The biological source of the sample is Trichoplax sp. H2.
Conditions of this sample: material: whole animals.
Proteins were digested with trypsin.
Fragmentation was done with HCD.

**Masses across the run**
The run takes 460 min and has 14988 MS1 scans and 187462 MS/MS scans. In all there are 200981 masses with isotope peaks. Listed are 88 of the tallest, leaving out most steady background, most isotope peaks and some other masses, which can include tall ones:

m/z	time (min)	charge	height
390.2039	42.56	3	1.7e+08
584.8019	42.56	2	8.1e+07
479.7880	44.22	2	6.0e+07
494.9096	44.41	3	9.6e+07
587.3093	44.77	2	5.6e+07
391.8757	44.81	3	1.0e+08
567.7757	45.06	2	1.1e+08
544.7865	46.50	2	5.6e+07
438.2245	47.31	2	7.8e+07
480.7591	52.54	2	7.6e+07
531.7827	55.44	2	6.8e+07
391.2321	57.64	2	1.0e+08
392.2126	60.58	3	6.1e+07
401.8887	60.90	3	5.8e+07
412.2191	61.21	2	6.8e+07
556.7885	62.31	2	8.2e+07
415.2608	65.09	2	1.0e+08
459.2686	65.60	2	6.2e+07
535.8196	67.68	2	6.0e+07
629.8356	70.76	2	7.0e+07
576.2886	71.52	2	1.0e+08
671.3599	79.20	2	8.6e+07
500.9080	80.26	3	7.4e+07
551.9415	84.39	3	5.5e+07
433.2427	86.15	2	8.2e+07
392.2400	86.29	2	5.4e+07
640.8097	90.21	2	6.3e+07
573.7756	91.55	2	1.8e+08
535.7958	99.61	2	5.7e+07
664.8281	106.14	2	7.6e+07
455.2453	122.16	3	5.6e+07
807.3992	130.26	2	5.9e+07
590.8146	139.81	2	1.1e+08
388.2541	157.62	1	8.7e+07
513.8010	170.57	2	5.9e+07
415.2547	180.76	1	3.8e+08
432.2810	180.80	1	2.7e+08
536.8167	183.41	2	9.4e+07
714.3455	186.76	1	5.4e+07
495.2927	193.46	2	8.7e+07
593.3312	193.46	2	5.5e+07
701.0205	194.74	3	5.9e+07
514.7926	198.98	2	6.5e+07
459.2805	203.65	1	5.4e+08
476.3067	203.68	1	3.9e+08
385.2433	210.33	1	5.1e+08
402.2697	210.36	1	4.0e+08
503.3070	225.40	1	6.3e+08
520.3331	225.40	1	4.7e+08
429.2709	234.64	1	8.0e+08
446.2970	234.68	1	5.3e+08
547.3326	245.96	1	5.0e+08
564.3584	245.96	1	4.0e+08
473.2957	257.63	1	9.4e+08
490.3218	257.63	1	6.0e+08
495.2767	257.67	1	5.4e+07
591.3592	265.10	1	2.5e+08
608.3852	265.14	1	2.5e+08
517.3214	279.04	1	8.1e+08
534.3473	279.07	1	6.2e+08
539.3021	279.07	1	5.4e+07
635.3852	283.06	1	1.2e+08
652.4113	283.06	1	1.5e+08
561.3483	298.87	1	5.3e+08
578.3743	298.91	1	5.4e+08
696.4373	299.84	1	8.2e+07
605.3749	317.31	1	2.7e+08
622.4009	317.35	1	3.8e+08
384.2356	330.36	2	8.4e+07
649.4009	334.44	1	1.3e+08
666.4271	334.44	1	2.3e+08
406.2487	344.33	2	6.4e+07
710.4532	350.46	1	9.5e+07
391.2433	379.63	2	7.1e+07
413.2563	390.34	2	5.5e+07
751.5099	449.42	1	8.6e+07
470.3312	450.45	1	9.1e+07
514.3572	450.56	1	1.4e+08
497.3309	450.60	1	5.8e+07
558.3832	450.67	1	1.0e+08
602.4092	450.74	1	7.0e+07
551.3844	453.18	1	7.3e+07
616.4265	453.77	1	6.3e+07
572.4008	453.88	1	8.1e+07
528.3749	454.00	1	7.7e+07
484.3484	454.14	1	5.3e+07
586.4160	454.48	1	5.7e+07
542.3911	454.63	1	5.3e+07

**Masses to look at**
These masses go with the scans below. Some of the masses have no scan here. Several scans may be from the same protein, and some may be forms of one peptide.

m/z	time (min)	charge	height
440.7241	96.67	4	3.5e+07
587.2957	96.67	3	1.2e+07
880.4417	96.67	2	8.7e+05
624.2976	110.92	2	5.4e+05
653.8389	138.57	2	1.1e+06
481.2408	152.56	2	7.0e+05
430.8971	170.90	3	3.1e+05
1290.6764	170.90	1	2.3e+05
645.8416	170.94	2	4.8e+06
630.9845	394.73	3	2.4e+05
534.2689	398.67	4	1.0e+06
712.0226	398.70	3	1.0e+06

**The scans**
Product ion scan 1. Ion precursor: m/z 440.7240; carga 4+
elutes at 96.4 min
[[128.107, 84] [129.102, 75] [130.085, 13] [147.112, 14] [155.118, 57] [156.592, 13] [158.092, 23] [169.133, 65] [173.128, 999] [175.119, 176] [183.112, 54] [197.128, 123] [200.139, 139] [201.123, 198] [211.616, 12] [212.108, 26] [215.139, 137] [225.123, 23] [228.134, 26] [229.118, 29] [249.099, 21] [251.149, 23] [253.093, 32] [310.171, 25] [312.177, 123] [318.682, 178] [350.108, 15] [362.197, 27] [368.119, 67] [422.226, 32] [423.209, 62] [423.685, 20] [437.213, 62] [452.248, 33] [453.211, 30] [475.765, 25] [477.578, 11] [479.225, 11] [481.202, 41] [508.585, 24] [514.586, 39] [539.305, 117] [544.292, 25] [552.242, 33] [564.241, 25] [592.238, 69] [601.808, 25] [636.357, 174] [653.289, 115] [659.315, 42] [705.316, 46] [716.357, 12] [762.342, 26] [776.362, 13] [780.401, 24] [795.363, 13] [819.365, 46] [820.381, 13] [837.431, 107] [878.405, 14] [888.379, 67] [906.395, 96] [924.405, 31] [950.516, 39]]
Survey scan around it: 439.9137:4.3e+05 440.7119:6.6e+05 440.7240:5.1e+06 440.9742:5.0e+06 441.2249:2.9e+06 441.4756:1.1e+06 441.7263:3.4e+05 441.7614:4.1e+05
Ranking:
1. TVELDDHLGGSPVQHR (prob. 0.99)
Protein: HP domain-containing protein (TRIADDRAFT_54421, B3RRZ6, Trichoplax adhaerens)
Fragment ions: 175.119 [y1], 312.177 [y2], 156.592 [y2 2+], 539.305 [y4], 636.357 [y5], 318.682 [y5 2+], 362.197 [y6 2+], 837.431 [y8], 950.516 [y9], 475.765 [y9 2+], 544.292 [y10 2+], 601.808 [y11 2+], 659.315 [y12 2+], 477.578 [y13 3+], 201.123 [b2], 158.092 [y1-NH3], 422.226 [y3-H2O], 423.209 [y3-NH3], 212.108 [y3-NH3 2+], 310.171 [y5-NH3 2+], 183.112 [b2-H2O], 173.128 [a2], 169.133 [int(PV-CO)], 197.128 [int(PV)], 200.139 [int(VQ-CO)], 228.134 [int(VQ)], 229.118 [int(VE)], 251.149 [int(HL)], 253.093 [int(DH)], 368.119 [int(DDH)], 481.202 [int(LDDH)]

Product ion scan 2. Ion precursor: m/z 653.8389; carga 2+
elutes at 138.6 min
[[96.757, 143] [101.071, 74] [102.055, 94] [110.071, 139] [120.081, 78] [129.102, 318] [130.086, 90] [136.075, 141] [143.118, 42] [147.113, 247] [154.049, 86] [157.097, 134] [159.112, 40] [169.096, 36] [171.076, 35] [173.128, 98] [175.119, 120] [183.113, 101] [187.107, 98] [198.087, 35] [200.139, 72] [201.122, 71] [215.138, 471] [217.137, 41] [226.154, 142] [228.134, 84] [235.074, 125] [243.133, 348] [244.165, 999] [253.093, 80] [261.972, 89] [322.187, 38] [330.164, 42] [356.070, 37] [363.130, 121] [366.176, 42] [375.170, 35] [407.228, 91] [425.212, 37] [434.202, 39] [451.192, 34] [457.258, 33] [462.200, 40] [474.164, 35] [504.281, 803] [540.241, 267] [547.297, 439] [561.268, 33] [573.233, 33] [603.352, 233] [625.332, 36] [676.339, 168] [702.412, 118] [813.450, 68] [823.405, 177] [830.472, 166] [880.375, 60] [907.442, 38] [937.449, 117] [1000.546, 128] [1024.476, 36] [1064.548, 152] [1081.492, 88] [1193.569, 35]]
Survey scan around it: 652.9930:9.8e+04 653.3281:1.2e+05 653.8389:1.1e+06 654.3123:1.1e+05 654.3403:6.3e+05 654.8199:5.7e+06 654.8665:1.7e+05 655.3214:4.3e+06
Ranking:
1. IESM[Oxidation]QVVPYPK (prob. 0.99)
Protein: HP domain-containing protein (TRIADDRAFT_54421, B3RRZ6, Trichoplax adhaerens)
Fragment ions: 147.113 [y1], 244.165 [y2], 407.228 [y3], 504.281 [y4], 603.352 [y5], 702.412 [y6], 830.472 [y7], 1064.548 [y9], 1193.569 [y10], 243.133 [b2], 330.164 [b3], 129.102 [y1-H2O], 130.086 [y1-NH3], 226.154 [y2-H2O], 813.450 [y7-NH3], 1000.546 [y9-CH4SO], 215.138 [a2], 235.074 [int(SM[Oxidation])], 363.130 [int(SM[Oxidation]Q)], 375.170 [int(M[Oxidation]QV)], 462.200 [int(SM[Oxidation]QV)], 101.071 [imm(Q)], 102.055 [imm(E)], 136.075 [imm(Y)]
Apparently also in the isolation window: VGAGSNFEPQFR (2+), giving 157.097 [b2], 175.119 [y1], 228.134 [b3], 322.187 [y2], 547.297 [y4], 676.339 [y5], 823.405 [y6], 937.449 [y7], 1024.476 [y8]

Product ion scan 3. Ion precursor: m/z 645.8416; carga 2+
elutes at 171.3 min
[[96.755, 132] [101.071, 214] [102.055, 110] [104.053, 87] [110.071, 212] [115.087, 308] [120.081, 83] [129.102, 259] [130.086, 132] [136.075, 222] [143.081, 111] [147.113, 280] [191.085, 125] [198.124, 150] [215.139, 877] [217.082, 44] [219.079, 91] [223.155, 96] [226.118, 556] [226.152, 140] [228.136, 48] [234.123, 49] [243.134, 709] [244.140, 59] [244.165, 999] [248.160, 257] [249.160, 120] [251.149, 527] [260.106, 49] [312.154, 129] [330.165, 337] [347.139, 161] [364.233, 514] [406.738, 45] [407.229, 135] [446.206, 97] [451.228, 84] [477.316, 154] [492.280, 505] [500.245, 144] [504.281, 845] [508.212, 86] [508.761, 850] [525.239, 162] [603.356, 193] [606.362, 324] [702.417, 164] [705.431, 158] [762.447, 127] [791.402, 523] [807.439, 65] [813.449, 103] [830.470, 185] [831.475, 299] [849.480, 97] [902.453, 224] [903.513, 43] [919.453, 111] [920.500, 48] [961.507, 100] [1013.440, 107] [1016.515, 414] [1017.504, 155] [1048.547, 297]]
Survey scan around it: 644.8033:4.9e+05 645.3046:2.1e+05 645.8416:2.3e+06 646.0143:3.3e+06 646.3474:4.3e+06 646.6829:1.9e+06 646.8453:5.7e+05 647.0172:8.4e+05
Against scan 2, the neutral mass is about 15.99 Da lighter. Shared peaks include scan 2's b2, b3, y1, y2, y3, y4, y6 and y7. Shifted by that mass: that scan's y9 to 1048.547.
Ranking:
1. IESMQVVPYPK (prob. 0.99)
Protein: HP domain-containing protein (TRIADDRAFT_54421, B3RRZ6, Trichoplax adhaerens)
Fragment ions: 147.113 [y1], 244.165 [y2], 407.229 [y3], 504.281 [y4], 702.417 [y6], 830.470 [y7], 961.507 [y8], 1048.547 [y9], 243.134 [b2], 330.165 [b3], 129.102 [y1-H2O], 130.086 [y1-NH3], 813.449 [y7-NH3], 312.154 [b3-H2O], 215.139 [a2], 347.139 [int(SMQ)], 446.206 [int(SMQV)], 101.071 [imm(Q)], 102.055 [imm(E)], 104.053 [imm(M)], 136.075 [imm(Y)]
Apparently also in the isolation window: LHIIEVGSAPQGNQPFTK (3+), giving 248.160 [y2], 251.149 [b2], 364.233 [b3], 477.316 [b4], 492.280 [y4], 606.362 [b5], 705.431 [b6], 762.447 [b7], 791.402 [y7], 849.480 [b8], 1016.515 [y9]

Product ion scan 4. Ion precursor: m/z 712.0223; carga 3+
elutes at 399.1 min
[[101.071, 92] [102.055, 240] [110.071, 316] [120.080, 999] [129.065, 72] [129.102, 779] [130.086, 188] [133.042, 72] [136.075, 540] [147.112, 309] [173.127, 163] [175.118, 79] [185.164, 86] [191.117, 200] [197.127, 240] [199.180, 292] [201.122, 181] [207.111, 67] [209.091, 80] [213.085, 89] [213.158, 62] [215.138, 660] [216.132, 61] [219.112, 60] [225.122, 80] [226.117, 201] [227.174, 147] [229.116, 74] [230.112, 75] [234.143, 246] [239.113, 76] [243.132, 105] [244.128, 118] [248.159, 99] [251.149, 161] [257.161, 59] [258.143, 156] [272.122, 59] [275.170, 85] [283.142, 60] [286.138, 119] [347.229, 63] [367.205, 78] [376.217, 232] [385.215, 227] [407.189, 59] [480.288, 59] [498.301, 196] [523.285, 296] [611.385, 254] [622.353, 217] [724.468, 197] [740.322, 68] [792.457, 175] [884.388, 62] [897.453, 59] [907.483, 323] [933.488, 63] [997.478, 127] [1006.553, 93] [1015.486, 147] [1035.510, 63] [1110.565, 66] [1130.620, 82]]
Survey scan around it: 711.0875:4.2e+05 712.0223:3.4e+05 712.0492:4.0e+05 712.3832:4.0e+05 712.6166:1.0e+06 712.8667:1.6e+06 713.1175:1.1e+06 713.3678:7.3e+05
Ranking:
1. DKYGEFYTGDSFIILHTK (prob. 0.99)
Protein: HP domain-containing protein (TRIADDRAFT_54421, B3RRZ6, Trichoplax adhaerens)
Fragment ions: 147.112 [y1], 248.159 [y2], 385.215 [y3], 498.301 [y4], 611.385 [y5], 724.468 [y6], 1130.620 [y10], 244.128 [b2], 407.189 [b3], 740.322 [b6], 129.102 [y1-H2O], 130.086 [y1-NH3], 367.205 [y3-H2O], 480.288 [y4-H2O], 226.117 [b2-H2O], 216.132 [a2], 102.055 [imm(E)], 110.071 [imm(H)], 120.080 [imm(F)], 136.075 [imm(Y)]
Apparently also in the isolation window: LLGGTIDDTELVDGLVFTQK (3+), giving 227.174 [b2], 275.170 [y2], 376.217 [y3], 523.285 [y4], 622.353 [y5], 792.457 [y7], 907.483 [y8], 1006.553 [y9], 1015.486 [b10]

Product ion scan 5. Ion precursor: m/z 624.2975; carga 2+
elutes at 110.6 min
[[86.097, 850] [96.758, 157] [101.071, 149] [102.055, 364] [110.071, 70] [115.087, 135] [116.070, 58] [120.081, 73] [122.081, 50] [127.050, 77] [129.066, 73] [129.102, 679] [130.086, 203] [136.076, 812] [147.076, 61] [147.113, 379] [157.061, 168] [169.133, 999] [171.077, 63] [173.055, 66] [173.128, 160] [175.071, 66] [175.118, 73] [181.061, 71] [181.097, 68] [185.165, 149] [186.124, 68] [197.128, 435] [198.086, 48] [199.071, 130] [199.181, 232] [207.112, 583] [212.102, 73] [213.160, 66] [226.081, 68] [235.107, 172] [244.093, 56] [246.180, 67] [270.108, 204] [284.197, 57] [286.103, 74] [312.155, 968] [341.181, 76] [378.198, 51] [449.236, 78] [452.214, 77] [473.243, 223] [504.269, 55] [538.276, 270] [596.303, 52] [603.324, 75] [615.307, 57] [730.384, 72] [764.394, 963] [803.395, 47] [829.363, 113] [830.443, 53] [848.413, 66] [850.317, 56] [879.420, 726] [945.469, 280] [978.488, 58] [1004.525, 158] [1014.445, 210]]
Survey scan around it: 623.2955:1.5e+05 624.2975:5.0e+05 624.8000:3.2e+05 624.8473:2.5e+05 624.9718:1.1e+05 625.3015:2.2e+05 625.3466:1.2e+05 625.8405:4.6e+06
Ranking:
1. GDPVDPAFASSGK (prob. 0.99)
Protein: HP domain-containing protein (TRIADDRAFT_54421, B3RRZ6, Trichoplax adhaerens)
Fragment ions: 147.113 [y1], 378.198 [y4], 449.236 [y5], 596.303 [y6], 764.394 [y8], 879.420 [y9], 978.488 [y10], 538.276 [y11 2+], 173.055 [b2], 270.108 [b3], 129.102 [y1-H2O], 130.086 [y1-NH3], 186.124 [y2-H2O], 312.155 [int(DPV)], 120.081 [imm(F)]

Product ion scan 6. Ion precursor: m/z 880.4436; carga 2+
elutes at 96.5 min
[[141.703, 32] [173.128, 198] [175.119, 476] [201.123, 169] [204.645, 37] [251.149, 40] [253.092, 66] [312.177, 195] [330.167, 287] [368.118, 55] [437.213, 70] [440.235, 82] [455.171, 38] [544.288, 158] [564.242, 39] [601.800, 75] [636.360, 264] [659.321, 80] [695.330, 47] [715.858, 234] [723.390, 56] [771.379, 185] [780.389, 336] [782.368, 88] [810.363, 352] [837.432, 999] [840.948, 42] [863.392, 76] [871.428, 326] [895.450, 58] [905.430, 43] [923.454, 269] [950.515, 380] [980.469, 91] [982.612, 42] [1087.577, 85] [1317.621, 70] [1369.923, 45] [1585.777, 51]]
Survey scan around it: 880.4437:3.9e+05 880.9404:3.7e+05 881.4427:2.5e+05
Same neutral mass as scan 1, at another charge and at about the same time. The peaks in common include that scan's y1, y2, y5, y8, y9, y10 2+, y11 2+ and y12 2+.
Ranking:
1. TVELDDHLGGSPVQHR (prob. 0.99)
Protein: HP domain-containing protein (TRIADDRAFT_54421, B3RRZ6, Trichoplax adhaerens)
Fragment ions: 175.119 [y1], 312.177 [y2], 440.235 [y3], 636.360 [y5], 723.390 [y6], 837.432 [y8], 950.515 [y9], 1087.577 [y10], 544.288 [y10 2+], 601.800 [y11 2+], 1317.621 [y12], 659.321 [y12 2+], 715.858 [y13 2+], 780.389 [y14 2+], 201.123 [b2], 330.167 [b3], 810.363 [b7], 923.454 [b8], 980.469 [b9], 1585.777 [b15], 771.379 [y14-H2O 2+], 905.430 [b8-H2O], 173.128 [a2], 782.368 [a7], 895.450 [a8], 871.428 [p-H2O 2+], 251.149 [int(HL)], 253.092 [int(DH)], 368.118 [int(DDH)]

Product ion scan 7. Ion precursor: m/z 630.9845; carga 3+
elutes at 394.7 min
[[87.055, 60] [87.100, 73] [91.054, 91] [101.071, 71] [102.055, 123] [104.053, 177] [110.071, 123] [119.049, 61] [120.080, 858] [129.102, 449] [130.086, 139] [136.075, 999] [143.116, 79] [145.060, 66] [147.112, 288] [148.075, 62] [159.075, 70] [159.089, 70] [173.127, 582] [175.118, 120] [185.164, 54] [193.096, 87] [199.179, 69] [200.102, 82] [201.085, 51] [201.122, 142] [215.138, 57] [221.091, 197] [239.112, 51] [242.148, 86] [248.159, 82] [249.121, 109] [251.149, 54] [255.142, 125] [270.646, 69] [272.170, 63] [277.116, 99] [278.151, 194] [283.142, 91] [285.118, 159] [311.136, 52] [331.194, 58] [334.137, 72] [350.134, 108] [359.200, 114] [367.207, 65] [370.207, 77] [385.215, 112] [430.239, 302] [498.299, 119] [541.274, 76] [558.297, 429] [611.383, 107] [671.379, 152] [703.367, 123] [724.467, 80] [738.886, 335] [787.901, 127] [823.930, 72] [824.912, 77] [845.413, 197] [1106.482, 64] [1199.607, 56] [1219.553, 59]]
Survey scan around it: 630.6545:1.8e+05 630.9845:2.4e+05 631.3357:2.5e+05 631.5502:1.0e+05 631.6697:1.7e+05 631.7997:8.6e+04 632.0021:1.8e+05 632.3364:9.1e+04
Against scan 4, this peptide measures about 243.11 Da lighter. The peaks in common include scan 4's y1, y2, y3, y4, y5 and y6.
Ranking:
1. YGEFYTGDSFIILHTK (prob. 0.90)
Protein: HP domain-containing protein (TRIADDRAFT_54421, B3RRZ6, Trichoplax adhaerens)
Fragment ions: 147.112 [y1], 248.159 [y2], 385.215 [y3], 498.299 [y4], 611.383 [y5], 724.467 [y6], 221.091 [b2], 350.134 [b3], 129.102 [y1-H2O], 130.086 [y1-NH3], 367.207 [y3-H2O], 193.096 [a2], 334.137 [int(GEF)], 102.055 [imm(E)], 110.071 [imm(H)], 120.080 [imm(F)], 136.075 [imm(Y)]
Apparently also in the isolation window: SLDGWRDEFLIQASPR (3+), giving 175.118 [y1], 201.122 [b2], 272.170 [y2], 359.200 [y3], 430.239 [y4], 558.297 [y5], 671.379 [y6], 1106.482 [b9]

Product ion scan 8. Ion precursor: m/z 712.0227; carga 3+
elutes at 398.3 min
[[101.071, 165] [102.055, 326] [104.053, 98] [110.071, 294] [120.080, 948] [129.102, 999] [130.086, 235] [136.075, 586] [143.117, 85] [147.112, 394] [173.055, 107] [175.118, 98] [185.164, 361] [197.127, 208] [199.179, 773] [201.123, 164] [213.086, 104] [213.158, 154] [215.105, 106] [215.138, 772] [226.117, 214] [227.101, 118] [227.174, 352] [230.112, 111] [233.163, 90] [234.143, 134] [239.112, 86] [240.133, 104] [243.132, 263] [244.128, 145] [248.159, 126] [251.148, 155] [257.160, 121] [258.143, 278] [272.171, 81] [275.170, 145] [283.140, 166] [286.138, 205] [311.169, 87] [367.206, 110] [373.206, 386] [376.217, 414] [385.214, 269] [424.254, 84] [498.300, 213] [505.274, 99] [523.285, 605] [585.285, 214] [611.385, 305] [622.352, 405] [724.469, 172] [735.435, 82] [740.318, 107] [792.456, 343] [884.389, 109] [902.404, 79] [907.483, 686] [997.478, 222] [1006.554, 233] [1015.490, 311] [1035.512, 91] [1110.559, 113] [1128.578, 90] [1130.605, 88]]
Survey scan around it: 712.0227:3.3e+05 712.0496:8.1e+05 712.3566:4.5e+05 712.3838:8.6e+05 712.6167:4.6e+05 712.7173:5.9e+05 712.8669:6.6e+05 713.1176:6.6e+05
Same precursor as scan 4. Shared peaks include that scan's b6, y1, y2, y3, y4, y5, y6 and y10.
Ranking:
1. DKYGEFYTGDSFIILHTK (prob. 0.99)
Protein: HP domain-containing protein (TRIADDRAFT_54421, B3RRZ6, Trichoplax adhaerens)
Fragment ions: 147.112 [y1], 248.159 [y2], 385.214 [y3], 498.300 [y4], 611.385 [y5], 724.469 [y6], 1130.605 [y10], 244.128 [b2], 740.318 [b6], 129.102 [y1-H2O], 130.086 [y1-NH3], 367.206 [y3-H2O], 226.117 [b2-H2O], 227.101 [b2-NH3], 102.055 [imm(E)], 110.071 [imm(H)], 120.080 [imm(F)], 136.075 [imm(Y)]
Apparently also in the isolation window: LLGGTIDDTELVDGLVFTQK (3+), giving 227.174 [b2], 275.170 [y2], 376.217 [y3], 523.285 [y4], 622.352 [y5], 735.435 [y6], 792.456 [y7], 907.483 [y8], 1006.554 [y9], 1015.490 [b10], 1128.578 [b11]

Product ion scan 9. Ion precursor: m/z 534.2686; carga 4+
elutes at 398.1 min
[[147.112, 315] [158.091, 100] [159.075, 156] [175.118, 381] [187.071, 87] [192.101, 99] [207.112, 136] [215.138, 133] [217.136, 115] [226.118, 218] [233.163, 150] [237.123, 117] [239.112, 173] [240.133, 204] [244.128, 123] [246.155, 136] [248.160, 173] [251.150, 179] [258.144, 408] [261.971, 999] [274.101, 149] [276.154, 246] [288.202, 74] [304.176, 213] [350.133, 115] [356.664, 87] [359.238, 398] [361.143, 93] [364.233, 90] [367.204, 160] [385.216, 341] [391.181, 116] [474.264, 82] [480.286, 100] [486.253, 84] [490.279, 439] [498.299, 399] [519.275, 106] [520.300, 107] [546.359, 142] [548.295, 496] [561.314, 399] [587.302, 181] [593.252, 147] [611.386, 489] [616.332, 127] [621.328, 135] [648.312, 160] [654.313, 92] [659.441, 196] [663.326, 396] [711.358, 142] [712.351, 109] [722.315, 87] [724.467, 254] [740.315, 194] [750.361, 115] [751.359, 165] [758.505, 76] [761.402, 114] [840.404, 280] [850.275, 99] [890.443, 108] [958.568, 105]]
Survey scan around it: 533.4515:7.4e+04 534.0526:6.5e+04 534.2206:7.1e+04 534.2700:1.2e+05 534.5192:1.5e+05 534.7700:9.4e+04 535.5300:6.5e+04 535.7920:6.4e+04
The same neutral mass as scan 4, at another charge. Recurring here: scan 4's b2, b6, y1, y2, y3, y4, y5 and y6.
Ranking:
1. DKYGEFYTGDSFIILHTK (prob. 0.99)
Protein: HP domain-containing protein (TRIADDRAFT_54421, B3RRZ6, Trichoplax adhaerens)
Fragment ions: 147.112 [y1], 248.160 [y2], 385.216 [y3], 498.299 [y4], 611.386 [y5], 724.467 [y6], 958.568 [y8], 616.332 [y11 2+], 244.128 [b2], 593.252 [b5], 740.315 [b6], 663.326 [b17 3+], 367.204 [y3-H2O], 480.286 [y4-H2O], 226.118 [b2-H2O], 722.315 [b6-H2O], 274.101 [int(TGD)], 350.133 [int(YGE)], 364.233 [int(ILH)]

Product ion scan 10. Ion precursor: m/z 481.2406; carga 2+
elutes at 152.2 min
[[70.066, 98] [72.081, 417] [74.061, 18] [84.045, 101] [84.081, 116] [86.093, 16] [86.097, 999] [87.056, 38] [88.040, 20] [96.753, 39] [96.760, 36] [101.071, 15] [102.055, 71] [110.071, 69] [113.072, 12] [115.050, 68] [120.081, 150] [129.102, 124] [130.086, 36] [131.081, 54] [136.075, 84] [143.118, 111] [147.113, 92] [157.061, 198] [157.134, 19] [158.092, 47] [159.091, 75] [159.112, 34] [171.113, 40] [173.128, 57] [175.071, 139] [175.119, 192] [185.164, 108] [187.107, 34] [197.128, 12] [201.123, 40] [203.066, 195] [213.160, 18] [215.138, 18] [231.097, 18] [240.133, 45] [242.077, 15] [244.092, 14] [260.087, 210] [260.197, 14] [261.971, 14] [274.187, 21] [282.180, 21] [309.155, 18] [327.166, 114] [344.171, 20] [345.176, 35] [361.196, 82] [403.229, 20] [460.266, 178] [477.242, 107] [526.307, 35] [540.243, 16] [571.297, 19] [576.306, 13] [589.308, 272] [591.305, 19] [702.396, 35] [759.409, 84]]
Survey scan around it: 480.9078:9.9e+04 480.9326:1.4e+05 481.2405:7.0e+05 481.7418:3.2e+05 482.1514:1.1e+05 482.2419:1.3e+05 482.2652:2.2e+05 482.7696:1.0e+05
Ranking:
1. SDGLEVWR (prob. 0.99)
Protein: HP domain-containing protein (TRIADDRAFT_54421, B3RRZ6, Trichoplax adhaerens)
Fragment ions: 175.119 [y1], 361.196 [y2], 460.266 [y3], 589.308 [y4], 702.396 [y5], 759.409 [y6], 203.066 [b2], 260.087 [b3], 158.092 [y1-NH3], 344.171 [y2-NH3], 571.297 [y4-H2O], 242.077 [b3-H2O], 175.071 [a2], 143.118 [int(GL-CO)], 171.113 [int(GL)], 72.081 [imm(V)], 84.045 [imm(E-H2O)], 86.097 [imm(L/I)], 88.040 [imm(D)], 102.055 [imm(E)], 159.091 [imm(W)]

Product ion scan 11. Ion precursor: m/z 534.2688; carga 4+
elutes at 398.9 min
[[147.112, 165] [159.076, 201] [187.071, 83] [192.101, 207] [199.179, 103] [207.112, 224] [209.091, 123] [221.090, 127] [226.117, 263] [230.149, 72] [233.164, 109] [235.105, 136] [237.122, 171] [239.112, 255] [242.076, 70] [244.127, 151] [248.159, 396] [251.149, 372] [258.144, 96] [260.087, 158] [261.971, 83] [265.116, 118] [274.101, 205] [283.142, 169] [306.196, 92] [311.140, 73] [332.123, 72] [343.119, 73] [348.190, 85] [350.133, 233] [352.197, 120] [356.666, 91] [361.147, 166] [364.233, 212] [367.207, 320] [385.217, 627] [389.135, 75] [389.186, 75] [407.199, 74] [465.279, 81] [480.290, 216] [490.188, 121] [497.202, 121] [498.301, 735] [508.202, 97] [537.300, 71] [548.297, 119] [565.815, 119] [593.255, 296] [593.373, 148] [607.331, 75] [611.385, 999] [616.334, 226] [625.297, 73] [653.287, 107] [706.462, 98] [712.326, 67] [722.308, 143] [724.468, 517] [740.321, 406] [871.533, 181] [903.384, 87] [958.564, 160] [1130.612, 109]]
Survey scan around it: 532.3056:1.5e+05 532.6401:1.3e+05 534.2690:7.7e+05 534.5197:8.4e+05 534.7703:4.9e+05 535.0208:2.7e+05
The same neutral mass as scan 8, in a different charge state. Shared peaks include scan 8's b6, y1, y2, y3, y4, y5, y6 and y10.
Ranking:
1. DKYGEFYTGDSFIILHTK (prob. 0.99)
Protein: HP domain-containing protein (TRIADDRAFT_54421, B3RRZ6, Trichoplax adhaerens)
Fragment ions: 147.112 [y1], 248.159 [y2], 385.217 [y3], 498.301 [y4], 611.385 [y5], 306.196 [y5 2+], 724.468 [y6], 871.533 [y7], 958.564 [y8], 537.300 [y9 2+], 1130.612 [y10], 565.815 [y10 2+], 616.334 [y11 2+], 244.127 [b2], 593.255 [b5], 740.321 [b6], 903.384 [b7], 230.149 [y2-H2O], 367.207 [y3-H2O], 480.290 [y4-H2O], 593.373 [y5-H2O], 706.462 [y6-H2O], 607.331 [y11-H2O 2+], 226.117 [b2-H2O], 722.308 [b6-H2O], 712.326 [a6], 159.076 [int(TG)], 187.071 [int(GE)], 207.112 [int(SF-CO)], 221.090 [int(YG)], 235.105 [int(SF)], 237.122 [int(YT-CO)], 239.112 [int(HT)], 242.076 [int(GDS-H2O)], 251.149 [int(LH)], 260.087 [int(GDS)], 265.116 [int(YT)], 274.101 [int(TGD)], 283.142 [int(FY-CO)], 311.140 [int(FY)], 332.123 [int(YGE-H2O)], 348.190 [int(SFI)], 350.133 [int(YGE)], 352.197 [int(LHT)], 364.233 [int(ILH)], 465.279 [int(ILHT)], 497.202 [int(YGEF)]

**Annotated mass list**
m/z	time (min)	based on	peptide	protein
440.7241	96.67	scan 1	TVELDDHLGGSPVQHR	HP domain-containing protein (B3RRZ6)
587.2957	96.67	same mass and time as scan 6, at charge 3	TVELDDHLGGSPVQHR	HP domain-containing protein (B3RRZ6)
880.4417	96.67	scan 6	TVELDDHLGGSPVQHR	HP domain-containing protein (B3RRZ6)
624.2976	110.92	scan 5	GDPVDPAFASSGK	HP domain-containing protein (B3RRZ6)
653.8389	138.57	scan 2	IESM[Oxidation]QVVPYPK	HP domain-containing protein (B3RRZ6)
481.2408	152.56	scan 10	SDGLEVWR	HP domain-containing protein (B3RRZ6)
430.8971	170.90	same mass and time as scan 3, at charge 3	IESMQVVPYPK	HP domain-containing protein (B3RRZ6)
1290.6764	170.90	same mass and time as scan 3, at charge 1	IESMQVVPYPK	HP domain-containing protein (B3RRZ6)
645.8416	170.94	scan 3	IESMQVVPYPK	HP domain-containing protein (B3RRZ6)
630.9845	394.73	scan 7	YGEFYTGDSFIILHTK	HP domain-containing protein (B3RRZ6)
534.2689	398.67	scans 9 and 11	DKYGEFYTGDSFIILHTK	HP domain-containing protein (B3RRZ6)
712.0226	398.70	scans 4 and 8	DKYGEFYTGDSFIILHTK	HP domain-containing protein (B3RRZ6)

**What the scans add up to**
- Scans 1, 2, 3, 4, 5, 6, 7, 8, 9, 10 and 11: 6 peptides of HP domain-containing protein (TRIADDRAFT_54421, B3RRZ6, Trichoplax adhaerens). These scans cover residues 2-51 and 104-119 of its 834 residues.